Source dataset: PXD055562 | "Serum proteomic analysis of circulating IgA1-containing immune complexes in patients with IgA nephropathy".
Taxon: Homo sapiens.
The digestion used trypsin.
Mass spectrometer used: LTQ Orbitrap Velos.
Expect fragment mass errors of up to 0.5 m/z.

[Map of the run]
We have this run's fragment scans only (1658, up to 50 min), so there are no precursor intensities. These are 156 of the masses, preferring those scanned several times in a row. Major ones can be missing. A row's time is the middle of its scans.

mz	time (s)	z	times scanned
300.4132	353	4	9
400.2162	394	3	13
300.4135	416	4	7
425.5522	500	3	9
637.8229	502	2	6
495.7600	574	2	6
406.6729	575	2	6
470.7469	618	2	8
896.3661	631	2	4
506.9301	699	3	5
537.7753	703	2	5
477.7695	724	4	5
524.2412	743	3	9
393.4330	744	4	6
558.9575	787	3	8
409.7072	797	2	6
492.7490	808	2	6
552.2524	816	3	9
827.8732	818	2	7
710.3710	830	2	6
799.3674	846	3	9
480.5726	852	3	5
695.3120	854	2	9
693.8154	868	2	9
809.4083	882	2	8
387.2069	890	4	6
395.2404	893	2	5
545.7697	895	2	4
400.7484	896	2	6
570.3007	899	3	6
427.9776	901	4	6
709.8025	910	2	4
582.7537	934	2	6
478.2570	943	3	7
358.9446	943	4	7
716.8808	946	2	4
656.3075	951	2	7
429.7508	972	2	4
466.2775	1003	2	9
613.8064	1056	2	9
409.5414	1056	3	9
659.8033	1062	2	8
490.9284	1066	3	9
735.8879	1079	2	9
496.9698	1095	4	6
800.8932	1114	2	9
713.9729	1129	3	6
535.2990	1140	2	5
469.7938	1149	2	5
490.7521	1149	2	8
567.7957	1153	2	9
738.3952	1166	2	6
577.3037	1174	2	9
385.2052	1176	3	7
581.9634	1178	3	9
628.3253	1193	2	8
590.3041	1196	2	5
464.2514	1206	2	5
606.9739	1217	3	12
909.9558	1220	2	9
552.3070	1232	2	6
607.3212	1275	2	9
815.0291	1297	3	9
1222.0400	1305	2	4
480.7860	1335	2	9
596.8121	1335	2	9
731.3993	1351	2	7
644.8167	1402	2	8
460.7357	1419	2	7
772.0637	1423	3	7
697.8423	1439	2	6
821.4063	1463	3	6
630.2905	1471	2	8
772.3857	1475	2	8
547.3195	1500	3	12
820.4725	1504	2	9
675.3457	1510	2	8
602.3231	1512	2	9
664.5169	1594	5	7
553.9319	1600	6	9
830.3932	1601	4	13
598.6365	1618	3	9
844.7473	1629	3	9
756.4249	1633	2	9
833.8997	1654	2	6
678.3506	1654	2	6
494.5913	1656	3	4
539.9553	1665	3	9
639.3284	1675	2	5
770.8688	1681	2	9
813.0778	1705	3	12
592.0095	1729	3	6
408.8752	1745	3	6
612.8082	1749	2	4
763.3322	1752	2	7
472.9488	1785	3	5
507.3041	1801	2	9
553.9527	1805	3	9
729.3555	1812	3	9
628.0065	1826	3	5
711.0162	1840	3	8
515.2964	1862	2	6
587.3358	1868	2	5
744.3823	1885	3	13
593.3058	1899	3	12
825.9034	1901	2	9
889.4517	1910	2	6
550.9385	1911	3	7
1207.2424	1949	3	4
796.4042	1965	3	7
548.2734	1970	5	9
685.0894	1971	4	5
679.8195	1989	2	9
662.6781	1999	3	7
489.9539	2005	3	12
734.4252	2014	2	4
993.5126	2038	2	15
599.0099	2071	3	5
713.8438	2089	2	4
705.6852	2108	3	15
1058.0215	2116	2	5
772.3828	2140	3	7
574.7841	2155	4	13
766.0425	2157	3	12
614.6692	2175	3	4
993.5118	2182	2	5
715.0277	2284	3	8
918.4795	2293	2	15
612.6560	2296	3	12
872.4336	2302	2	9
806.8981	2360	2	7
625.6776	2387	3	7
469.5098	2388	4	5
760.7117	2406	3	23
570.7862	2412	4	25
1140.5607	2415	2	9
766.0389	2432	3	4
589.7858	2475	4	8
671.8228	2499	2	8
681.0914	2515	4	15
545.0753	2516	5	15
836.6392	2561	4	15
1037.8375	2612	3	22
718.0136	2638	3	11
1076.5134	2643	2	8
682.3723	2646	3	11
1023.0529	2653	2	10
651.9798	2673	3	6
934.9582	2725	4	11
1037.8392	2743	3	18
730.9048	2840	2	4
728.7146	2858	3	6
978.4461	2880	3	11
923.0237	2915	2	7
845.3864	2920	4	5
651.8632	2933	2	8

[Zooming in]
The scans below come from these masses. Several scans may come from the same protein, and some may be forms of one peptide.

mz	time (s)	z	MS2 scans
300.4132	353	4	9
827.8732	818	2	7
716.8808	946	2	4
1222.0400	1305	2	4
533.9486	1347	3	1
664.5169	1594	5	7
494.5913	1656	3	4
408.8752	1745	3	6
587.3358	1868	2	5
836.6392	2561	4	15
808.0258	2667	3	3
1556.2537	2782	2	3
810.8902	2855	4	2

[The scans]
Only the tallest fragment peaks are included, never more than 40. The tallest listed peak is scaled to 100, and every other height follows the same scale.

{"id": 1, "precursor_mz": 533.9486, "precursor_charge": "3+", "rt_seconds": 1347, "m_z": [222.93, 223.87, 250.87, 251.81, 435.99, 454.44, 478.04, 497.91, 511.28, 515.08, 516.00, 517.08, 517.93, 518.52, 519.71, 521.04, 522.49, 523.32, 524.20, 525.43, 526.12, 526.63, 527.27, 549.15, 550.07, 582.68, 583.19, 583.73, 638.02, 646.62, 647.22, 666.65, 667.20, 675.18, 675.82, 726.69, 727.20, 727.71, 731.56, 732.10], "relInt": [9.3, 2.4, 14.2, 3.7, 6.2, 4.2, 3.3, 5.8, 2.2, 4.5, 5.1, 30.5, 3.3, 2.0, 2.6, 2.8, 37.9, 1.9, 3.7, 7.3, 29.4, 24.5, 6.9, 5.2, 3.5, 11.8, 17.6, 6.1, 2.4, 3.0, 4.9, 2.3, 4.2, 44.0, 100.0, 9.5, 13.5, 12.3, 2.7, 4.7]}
Labelled peaks:
526.63 y11++
583.19 y12++
675.82 y14++
726.69 y15++
250.87 b2
435.99 b4
549.15 b5
727.71 b15++
222.93 a2
Proposed peptide: FCGQLGSPLGNPPGKK
Est. probability: 99%

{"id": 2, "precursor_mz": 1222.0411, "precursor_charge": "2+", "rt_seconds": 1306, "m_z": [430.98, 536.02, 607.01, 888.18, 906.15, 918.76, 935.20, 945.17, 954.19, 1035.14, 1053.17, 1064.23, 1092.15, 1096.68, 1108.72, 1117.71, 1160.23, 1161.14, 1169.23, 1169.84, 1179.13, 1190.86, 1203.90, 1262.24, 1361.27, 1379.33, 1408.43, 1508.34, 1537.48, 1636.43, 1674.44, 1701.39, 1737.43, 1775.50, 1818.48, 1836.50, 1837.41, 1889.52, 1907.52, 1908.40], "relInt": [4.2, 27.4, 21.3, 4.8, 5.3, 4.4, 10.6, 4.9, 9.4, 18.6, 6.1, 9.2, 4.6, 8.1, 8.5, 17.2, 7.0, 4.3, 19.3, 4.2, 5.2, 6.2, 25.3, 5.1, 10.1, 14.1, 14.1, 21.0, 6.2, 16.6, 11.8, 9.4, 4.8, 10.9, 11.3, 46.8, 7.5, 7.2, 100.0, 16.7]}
Labelled peaks:
536.02 y5
607.01 y6
935.20 y9
1064.23 y10
1408.43 y14
1537.48 y15
1674.44 y16
1775.50 y17
1096.68 y21++
906.15 b8
1035.14 b9
1092.15 b10
1179.13 b11
1379.33 b13
1508.34 b14
1636.43 b15
1737.43 b16
1836.50 b17
918.76 b17++
1907.52 b18
954.19 b18++
1117.71 b21++
1262.24 b12-H2O
1361.27 b13-H2O
1818.48 b17-H2O
1889.52 b18-H2O
945.17 b18-H2O++
1108.72 b21-H2O++
1160.23 b22-H2O++
1169.23 b22++ or y22-H2O++
1837.41 b17 13C
1908.40 b18 13C
Proposed peptide: SYSCQVTHEGSTVEKTVAPTECS
Est. probability: 99%

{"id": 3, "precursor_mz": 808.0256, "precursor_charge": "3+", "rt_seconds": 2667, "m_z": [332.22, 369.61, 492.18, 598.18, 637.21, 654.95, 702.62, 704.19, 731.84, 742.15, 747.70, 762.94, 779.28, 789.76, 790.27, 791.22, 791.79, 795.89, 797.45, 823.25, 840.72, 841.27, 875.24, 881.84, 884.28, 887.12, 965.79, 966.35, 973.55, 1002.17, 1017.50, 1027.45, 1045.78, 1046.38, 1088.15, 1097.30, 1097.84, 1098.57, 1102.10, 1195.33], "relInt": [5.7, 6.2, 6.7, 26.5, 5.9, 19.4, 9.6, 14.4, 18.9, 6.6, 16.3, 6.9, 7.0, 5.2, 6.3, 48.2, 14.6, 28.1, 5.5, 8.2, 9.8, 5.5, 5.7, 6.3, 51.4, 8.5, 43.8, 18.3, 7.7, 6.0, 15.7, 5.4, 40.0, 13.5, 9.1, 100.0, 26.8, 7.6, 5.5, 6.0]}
Labelled peaks:
369.61 y6++
1098.57 y10
598.18 y11++
654.95 y12++
704.19 y13++
747.70 y14++
791.22 y15++
840.72 y16++
884.28 y17++
965.79 y18++
1017.50 y19++
1045.78 y20++
1097.30 y21++
332.22 b3
492.18 b5
742.15 b7
841.27 b8
637.21 b6-H2O
823.25 b8-H2O
Proposed peptide: DLCGCYSVSSVLPGCAEPWNHGK
Est. probability: 99%

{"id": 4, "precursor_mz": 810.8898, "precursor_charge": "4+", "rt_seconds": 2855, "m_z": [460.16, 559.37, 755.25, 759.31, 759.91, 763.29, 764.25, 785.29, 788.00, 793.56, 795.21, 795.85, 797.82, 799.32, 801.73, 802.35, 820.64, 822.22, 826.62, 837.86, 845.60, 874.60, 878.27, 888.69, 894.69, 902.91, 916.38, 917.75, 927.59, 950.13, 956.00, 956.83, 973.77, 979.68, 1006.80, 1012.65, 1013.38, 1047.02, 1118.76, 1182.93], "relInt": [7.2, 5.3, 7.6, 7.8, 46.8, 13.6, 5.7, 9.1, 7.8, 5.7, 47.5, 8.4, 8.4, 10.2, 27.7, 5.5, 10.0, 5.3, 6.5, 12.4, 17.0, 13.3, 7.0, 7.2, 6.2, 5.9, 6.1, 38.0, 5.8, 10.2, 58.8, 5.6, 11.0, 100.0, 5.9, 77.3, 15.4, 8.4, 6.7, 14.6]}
Labelled peaks:
460.16 y4
559.37 y5
763.29 y7
837.86 y15++
822.22 y22+++
917.75 y25+++
902.91 b17++
1182.93 b22++
759.31 b8-H2O
764.25 y7 13C
Proposed peptide: TCVADESAENCDKSLHTLFGDKLCTVATLR
Est. probability: 99%

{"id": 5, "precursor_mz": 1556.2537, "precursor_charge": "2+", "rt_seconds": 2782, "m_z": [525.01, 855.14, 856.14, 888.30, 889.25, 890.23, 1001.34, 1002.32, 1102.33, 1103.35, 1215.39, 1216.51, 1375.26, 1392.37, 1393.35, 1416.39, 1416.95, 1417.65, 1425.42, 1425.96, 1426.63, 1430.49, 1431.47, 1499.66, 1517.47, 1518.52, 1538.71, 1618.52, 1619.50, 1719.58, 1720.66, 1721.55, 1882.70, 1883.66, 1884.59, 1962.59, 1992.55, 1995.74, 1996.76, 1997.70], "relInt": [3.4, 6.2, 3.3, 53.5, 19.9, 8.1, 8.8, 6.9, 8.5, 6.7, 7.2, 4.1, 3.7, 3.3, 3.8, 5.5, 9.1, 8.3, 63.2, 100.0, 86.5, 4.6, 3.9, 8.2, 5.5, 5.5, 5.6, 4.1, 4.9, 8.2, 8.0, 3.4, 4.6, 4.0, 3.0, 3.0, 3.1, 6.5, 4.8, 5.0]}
Labelled peaks:
888.30 y9
1102.33 y11
1215.39 y12
1430.49 y14
1517.47 y15
1618.52 y16
1719.58 y17
1882.70 y18
1995.74 y19
1425.96 y28++
1392.37 b13
525.01 b5-H2O
1375.26 b13-NH3
1992.55 b19-NH3
1001.34 y10 or b10
1416.95 y28-H2O++ or y28-NH3++
1499.66 y15-H2O or y29++
889.25 y9 13C
1103.35 y11 13C
1216.51 y12 13C
1431.47 y14 13C
1518.52 y15 13C
1619.50 y16 13C
1720.66 y17 13C
1883.66 y18 13C
1996.76 y19 13C
Proposed peptide: NFPPSQDASGDLYTTSSQLTLPATQCLAGK
Est. probability: 90%

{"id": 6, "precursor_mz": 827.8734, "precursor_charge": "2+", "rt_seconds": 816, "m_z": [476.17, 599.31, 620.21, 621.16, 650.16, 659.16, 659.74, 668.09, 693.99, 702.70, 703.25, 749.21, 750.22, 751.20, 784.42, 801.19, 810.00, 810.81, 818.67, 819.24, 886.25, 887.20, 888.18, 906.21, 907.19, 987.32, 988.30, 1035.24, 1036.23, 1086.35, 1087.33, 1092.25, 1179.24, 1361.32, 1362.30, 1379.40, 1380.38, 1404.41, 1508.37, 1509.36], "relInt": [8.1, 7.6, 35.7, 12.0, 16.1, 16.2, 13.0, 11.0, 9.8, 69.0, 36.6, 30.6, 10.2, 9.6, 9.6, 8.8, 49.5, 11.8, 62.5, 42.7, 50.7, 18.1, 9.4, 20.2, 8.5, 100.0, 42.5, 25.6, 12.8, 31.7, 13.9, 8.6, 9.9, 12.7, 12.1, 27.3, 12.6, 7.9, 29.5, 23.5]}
Against scan 2, this peptide measures about 788.34 Da lighter. Recurring here: that scan's b8, b9, b10, b11, b13 and b14. Shifted by that mass, divided by the ion's charge: scan 2's y14 to 620.21 (y6 here), y15 to 749.21 (y7 here), y16 to 886.25 (y8 here), y17 to 987.32 (y9 here), y21++ to 702.70 (y13++ here).
Labelled peaks:
476.17 y4
620.21 y6
749.21 y7
886.25 y8
987.32 y9
1086.35 y10
659.16 y12++
1404.41 y13
702.70 y13++
784.42 y14++
668.09 b6
906.21 b8
1035.24 b9
1092.25 b10
1179.24 b11
1379.40 b13
1508.37 b14
650.16 b6-H2O or y12-H2O++
818.67 p-H2O++
621.16 y6 13C
750.22 y7 13C
887.20 y8 13C
907.19 b8 13C
988.30 y9 13C
1036.23 b9 13C
1087.33 y10 13C
1380.38 b13 13C
1509.36 b14 13C
Proposed peptide: SYSCQVTHEGSTVEK
Est. probability: 99%

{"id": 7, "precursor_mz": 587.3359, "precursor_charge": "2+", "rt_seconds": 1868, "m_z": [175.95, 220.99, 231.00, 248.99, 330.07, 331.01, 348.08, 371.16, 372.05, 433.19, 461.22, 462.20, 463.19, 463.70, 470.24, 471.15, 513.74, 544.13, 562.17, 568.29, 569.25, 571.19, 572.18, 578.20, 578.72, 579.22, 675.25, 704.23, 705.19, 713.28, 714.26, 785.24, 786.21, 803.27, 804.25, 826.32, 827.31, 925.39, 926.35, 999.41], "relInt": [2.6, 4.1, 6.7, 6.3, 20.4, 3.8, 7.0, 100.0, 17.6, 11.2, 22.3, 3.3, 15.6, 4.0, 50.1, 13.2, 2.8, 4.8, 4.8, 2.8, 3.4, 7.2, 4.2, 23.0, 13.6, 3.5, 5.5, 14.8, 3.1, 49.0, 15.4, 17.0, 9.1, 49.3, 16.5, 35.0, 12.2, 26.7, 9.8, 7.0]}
Labelled peaks:
371.16 y3
714.26 y6
513.74 y9++
803.27 b7
999.41 b9
568.29 y5-NH3
330.07 b3-NH3
571.19 b5-H2O
785.24 b7-H2O
578.20 p-H2O++
372.05 y3 13C
786.21 b7-H2O 13C
804.25 b7 13C
Proposed peptide: M(+15.99)AKLETLPVR
Est. probability: 99%

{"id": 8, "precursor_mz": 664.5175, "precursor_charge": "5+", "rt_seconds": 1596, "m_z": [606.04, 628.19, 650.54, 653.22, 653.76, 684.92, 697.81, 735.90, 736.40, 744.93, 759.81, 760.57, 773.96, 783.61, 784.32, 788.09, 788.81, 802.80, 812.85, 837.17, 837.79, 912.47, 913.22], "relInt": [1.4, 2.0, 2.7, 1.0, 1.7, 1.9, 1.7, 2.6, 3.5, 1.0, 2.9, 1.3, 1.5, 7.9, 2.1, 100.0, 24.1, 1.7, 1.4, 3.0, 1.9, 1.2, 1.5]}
Labelled peaks:
759.81 y21+++
837.17 y23+++
Proposed peptide: AVGDKLPECEADDGCPKPPEIAHGYVEHSVR
Est. probability: 90%

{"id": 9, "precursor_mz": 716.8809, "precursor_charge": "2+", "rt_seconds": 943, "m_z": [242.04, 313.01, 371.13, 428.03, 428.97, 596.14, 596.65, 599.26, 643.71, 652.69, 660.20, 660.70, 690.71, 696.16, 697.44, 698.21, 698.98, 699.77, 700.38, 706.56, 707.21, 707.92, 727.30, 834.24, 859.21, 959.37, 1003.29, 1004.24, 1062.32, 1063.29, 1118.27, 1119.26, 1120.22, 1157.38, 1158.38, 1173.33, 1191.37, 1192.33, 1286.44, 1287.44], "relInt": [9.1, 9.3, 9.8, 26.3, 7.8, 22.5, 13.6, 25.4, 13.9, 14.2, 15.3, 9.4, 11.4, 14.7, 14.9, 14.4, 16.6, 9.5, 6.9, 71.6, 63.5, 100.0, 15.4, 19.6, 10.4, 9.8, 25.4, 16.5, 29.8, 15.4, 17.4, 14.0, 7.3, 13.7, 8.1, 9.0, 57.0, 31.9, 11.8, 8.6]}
Labelled peaks:
599.26 y5
727.30 y6
959.37 y8
1062.32 y9
1191.37 y10
596.14 y10++
660.20 y11++
242.04 b2
371.13 b3
834.24 b7
1157.38 b10
1286.44 b11
643.71 b11++
1173.33 y10-H2O
707.92 p-H2O++
1063.29 y9 13C
1158.38 b10 13C
1192.33 y10 13C
1287.44 b11 13C
Proposed peptide: LKECCEKPLLEK
Est. probability: 99%

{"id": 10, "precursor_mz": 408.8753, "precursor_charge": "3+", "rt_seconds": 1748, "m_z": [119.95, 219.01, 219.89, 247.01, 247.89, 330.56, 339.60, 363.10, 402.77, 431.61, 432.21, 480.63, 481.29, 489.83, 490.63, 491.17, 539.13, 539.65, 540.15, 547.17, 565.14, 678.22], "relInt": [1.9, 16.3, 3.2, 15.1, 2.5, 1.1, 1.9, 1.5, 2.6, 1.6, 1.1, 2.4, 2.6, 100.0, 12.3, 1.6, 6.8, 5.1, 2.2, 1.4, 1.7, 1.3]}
Labelled peaks:
363.10 y3
565.14 y5
678.22 y6
489.83 y8++
539.13 y9++
247.01 b2
480.63 y8-H2O++
219.01 a2
402.77 p-H2O+++
Proposed peptide: FVYHLSDLCK
Est. probability: 99%

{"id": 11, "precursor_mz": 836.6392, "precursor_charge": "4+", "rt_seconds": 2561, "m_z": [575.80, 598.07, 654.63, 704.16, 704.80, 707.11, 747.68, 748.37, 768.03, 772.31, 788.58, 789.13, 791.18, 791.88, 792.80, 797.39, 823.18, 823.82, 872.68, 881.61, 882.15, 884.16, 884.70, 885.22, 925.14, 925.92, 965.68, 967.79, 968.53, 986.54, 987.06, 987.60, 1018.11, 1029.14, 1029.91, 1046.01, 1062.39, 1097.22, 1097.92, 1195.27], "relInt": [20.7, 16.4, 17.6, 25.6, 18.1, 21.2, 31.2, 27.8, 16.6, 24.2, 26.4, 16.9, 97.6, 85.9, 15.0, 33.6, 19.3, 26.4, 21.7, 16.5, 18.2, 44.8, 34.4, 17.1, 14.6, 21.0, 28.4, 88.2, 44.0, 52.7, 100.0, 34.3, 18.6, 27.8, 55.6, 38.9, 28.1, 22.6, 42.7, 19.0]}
Labelled peaks:
884.70 y17++
1046.01 y20++
1097.92 y21++
967.79 y27+++
987.06 y28+++
1029.91 y29+++
575.80 b11++
789.13 b15++
882.15 b17++
Proposed peptide: SAVQGPPERDLCGCYSVSSVLPGCAEPWNHGK
Est. probability: 90%

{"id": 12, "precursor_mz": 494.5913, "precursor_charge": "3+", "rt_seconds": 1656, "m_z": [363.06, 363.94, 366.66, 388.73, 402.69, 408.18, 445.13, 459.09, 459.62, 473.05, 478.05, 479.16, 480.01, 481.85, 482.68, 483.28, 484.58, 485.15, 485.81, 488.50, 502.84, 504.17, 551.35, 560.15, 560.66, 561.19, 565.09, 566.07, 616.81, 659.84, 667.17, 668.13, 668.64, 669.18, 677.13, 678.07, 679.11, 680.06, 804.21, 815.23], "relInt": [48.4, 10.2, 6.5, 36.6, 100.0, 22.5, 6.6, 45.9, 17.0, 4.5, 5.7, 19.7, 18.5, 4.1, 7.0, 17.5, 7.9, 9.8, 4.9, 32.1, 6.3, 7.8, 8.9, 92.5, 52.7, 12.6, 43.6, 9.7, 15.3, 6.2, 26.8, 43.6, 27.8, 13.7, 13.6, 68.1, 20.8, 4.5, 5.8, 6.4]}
Compared with scan 10, this peptide measures about 257.15 Da heavier. Shared peaks include scan 10's y3, y5 and y6. Shifted by that mass: scan 10's b2 to 504.17 (b4 here).
Labelled peaks:
363.06 y3
478.05 y4
565.09 y5
678.07 y6
815.23 y7
408.18 y7++
504.17 b4
667.17 b5
804.21 b6
402.69 b6++
459.09 b7++
502.84 b8++
560.15 b9++
616.81 b10++
668.13 b11++
551.35 b9-H2O++
488.50 p-H2O+++
363.94 y3 13C
566.07 y5 13C
679.11 y6 13C
Proposed peptide: TRFVYHLSDLCK
Est. probability: 99%

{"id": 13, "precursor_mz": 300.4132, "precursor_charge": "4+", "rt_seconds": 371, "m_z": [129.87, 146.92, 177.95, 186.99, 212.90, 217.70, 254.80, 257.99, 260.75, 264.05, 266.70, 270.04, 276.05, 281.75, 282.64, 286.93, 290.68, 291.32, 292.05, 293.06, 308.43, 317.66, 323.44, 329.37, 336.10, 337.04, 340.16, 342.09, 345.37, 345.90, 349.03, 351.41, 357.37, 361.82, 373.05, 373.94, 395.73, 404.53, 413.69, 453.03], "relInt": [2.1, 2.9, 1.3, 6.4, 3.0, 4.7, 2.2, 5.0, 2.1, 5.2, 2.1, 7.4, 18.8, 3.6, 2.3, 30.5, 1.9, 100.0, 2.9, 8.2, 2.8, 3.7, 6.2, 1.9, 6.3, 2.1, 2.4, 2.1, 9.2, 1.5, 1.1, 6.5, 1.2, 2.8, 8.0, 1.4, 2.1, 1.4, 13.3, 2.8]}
Labelled peaks:
146.92 y1
276.05 y2
373.05 y3
413.69 b7++
373.94 y3 13C
Proposed peptide: VEPEKKDPEK
Est. probability: 55%
Other possibilities: none of these [45%]

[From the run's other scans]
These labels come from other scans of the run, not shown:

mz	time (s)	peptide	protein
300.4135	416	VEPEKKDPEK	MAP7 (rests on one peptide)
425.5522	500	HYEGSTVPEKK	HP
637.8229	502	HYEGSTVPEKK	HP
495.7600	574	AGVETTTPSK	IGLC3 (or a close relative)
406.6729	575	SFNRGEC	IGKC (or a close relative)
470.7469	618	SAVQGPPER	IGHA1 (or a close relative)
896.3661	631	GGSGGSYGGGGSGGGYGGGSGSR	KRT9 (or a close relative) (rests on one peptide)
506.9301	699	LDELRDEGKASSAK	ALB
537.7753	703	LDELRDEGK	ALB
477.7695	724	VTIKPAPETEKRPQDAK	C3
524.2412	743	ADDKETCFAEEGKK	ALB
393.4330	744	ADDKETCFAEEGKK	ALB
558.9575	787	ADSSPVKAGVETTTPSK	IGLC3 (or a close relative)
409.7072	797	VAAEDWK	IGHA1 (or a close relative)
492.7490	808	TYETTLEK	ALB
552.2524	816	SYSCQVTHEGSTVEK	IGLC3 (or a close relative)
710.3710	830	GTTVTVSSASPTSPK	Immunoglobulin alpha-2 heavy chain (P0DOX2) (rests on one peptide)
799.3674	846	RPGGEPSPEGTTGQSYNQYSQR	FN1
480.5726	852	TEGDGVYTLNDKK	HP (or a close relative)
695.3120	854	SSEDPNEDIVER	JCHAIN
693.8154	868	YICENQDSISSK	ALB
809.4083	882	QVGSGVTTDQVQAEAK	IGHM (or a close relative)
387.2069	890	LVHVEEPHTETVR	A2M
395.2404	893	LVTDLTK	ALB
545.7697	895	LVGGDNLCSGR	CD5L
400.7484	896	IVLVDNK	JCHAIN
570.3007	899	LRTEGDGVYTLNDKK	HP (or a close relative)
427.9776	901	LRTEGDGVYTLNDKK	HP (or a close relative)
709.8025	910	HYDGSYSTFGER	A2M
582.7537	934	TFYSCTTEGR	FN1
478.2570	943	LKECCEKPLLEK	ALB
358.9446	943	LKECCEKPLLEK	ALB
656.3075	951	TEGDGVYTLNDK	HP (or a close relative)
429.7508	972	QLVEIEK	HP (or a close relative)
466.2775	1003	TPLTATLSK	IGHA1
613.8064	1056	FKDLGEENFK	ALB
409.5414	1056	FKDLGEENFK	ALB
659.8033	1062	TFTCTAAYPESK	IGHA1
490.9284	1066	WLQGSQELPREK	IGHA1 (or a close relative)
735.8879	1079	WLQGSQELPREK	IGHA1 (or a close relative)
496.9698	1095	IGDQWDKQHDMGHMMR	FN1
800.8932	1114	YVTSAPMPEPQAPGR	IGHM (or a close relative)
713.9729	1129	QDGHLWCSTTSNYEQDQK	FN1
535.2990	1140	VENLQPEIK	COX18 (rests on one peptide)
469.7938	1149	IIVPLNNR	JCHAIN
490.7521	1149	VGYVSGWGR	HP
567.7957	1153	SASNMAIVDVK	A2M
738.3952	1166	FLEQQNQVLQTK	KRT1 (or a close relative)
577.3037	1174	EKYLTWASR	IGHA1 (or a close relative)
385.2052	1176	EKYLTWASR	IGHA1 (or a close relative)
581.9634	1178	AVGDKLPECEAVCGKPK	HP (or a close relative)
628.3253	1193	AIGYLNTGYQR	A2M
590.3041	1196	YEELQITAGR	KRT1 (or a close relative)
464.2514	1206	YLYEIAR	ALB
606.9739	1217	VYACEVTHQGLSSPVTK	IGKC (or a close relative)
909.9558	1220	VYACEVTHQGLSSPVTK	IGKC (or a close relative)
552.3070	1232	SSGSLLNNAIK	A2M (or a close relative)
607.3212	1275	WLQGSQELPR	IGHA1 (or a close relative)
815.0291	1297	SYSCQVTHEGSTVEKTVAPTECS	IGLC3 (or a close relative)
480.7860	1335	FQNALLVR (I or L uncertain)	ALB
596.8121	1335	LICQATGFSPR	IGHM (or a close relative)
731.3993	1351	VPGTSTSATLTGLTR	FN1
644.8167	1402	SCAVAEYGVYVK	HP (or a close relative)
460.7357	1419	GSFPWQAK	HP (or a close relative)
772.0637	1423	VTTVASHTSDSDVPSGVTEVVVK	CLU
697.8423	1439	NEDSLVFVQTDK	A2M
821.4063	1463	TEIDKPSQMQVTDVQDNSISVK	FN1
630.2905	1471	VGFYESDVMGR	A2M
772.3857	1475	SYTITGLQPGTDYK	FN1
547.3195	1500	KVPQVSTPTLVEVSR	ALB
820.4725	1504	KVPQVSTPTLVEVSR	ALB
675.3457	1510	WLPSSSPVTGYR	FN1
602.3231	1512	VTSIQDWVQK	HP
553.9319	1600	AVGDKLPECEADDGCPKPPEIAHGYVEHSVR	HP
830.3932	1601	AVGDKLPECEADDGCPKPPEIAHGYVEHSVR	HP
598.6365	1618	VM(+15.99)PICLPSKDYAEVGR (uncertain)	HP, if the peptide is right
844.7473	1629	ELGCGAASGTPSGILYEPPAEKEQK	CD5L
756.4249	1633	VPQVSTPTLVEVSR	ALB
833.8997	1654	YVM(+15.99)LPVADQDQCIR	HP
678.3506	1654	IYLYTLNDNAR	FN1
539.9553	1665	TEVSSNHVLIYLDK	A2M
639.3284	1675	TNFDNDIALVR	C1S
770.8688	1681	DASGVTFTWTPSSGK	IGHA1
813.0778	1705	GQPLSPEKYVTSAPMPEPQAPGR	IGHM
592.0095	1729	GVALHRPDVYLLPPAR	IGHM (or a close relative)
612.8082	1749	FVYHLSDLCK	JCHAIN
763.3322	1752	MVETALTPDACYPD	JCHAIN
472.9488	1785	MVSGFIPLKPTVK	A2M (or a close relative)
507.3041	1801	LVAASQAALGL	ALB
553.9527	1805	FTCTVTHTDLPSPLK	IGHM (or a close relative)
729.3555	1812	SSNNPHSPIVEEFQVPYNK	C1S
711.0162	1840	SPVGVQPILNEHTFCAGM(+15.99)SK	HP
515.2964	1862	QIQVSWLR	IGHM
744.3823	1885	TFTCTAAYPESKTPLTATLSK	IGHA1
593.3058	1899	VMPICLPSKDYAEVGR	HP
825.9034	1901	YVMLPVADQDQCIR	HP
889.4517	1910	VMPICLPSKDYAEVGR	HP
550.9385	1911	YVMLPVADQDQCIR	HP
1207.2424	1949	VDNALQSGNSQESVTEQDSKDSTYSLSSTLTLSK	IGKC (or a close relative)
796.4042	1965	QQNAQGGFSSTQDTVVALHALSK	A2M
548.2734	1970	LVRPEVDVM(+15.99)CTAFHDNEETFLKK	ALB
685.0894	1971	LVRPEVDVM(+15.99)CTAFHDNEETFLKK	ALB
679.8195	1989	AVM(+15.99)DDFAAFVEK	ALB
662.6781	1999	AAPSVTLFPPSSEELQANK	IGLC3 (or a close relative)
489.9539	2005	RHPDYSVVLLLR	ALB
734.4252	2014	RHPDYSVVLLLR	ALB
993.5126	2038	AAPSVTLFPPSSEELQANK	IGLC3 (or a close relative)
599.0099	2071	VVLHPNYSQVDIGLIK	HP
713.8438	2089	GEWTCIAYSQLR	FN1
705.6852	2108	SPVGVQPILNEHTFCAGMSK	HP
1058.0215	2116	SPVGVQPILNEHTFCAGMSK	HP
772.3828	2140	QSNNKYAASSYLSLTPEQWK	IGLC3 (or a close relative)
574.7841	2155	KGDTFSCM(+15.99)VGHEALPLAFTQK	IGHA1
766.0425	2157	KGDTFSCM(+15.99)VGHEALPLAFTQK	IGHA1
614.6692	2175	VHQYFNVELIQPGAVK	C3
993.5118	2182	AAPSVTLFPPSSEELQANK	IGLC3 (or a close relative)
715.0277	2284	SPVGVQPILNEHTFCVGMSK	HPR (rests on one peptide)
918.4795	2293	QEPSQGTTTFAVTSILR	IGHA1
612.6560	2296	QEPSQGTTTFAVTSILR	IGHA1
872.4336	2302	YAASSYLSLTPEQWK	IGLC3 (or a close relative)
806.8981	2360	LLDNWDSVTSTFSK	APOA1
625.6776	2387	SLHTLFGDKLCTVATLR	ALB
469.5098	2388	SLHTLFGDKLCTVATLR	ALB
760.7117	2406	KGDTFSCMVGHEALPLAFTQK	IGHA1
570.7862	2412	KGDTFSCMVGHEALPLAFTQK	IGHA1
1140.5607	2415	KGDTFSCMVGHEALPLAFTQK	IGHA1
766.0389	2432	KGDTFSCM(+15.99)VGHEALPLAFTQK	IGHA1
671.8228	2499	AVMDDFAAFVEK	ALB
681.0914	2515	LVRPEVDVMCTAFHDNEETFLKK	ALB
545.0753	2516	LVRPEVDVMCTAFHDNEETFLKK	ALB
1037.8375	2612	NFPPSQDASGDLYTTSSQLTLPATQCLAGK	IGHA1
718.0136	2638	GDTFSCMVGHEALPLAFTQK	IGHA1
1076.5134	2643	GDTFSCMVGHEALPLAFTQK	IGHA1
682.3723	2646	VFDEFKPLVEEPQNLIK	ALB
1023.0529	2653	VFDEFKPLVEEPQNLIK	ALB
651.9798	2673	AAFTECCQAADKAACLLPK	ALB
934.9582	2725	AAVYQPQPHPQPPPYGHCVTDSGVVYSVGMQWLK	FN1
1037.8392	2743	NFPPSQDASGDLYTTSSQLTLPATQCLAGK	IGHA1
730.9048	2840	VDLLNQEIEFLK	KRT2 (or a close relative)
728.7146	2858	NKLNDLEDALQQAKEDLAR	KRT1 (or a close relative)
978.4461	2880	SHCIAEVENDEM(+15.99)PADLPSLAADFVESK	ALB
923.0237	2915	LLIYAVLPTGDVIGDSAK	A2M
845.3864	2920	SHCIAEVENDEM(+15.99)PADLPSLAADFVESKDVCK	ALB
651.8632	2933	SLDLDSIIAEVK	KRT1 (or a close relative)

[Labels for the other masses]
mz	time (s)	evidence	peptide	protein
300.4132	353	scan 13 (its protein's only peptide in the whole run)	VEPEKKDPEK (uncertain)	MAP7, if the peptide is right (rests on one peptide)
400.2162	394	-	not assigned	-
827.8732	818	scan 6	SYSCQVTHEGSTVEK	IGLC3 (or a close relative)
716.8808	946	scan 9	LKECCEKPLLEK	ALB
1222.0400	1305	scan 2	SYSCQVTHEGSTVEKTVAPTECS	IGLC3 (or a close relative)
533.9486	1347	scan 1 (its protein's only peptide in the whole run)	FCGQLGSPLGNPPGKK	C1R (rests on one peptide)
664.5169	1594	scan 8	AVGDKLPECEADDGCPKPPEIAHGYVEHSVR	HP
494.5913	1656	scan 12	TRFVYHLSDLCK	JCHAIN
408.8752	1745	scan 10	FVYHLSDLCK	JCHAIN
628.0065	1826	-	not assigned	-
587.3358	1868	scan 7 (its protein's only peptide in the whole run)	M(+15.99)AKLETLPVR	LZTS3 (rests on one peptide)
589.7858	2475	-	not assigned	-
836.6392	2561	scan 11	SAVQGPPERDLCGCYSVSSVLPGCAEPWNHGK	IGHA1
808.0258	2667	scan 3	DLCGCYSVSSVLPGCAEPWNHGK	IGHA1
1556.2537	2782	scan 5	NFPPSQDASGDLYTTSSQLTLPATQCLAGK	IGHA1
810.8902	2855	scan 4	TCVADESAENCDKSLHTLFGDKLCTVATLR	ALB

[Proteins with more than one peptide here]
- Scans 2 and 6: 2 peptides of Immunoglobulin lambda constant 3 (IGLC3, P0DOY3). These scans cover residues 84-106 of its 106 residues. Each could also come from a close relative.
- Scans 3, 5 and 11: 3 peptides of Immunoglobulin heavy constant alpha 1 (IGHA1, P01876). These scans cover residues 52-81 and 169-200 of its 398 residues.
- Scans 4 and 9: 2 peptides of Albumin (ALB, P02768). These scans cover residues 76-105 and 299-310 of its 609 residues.
- Scans 10 and 12: 2 peptides of Immunoglobulin J chain (JCHAIN, P01591). These scans cover residues 81-92 of its 159 residues.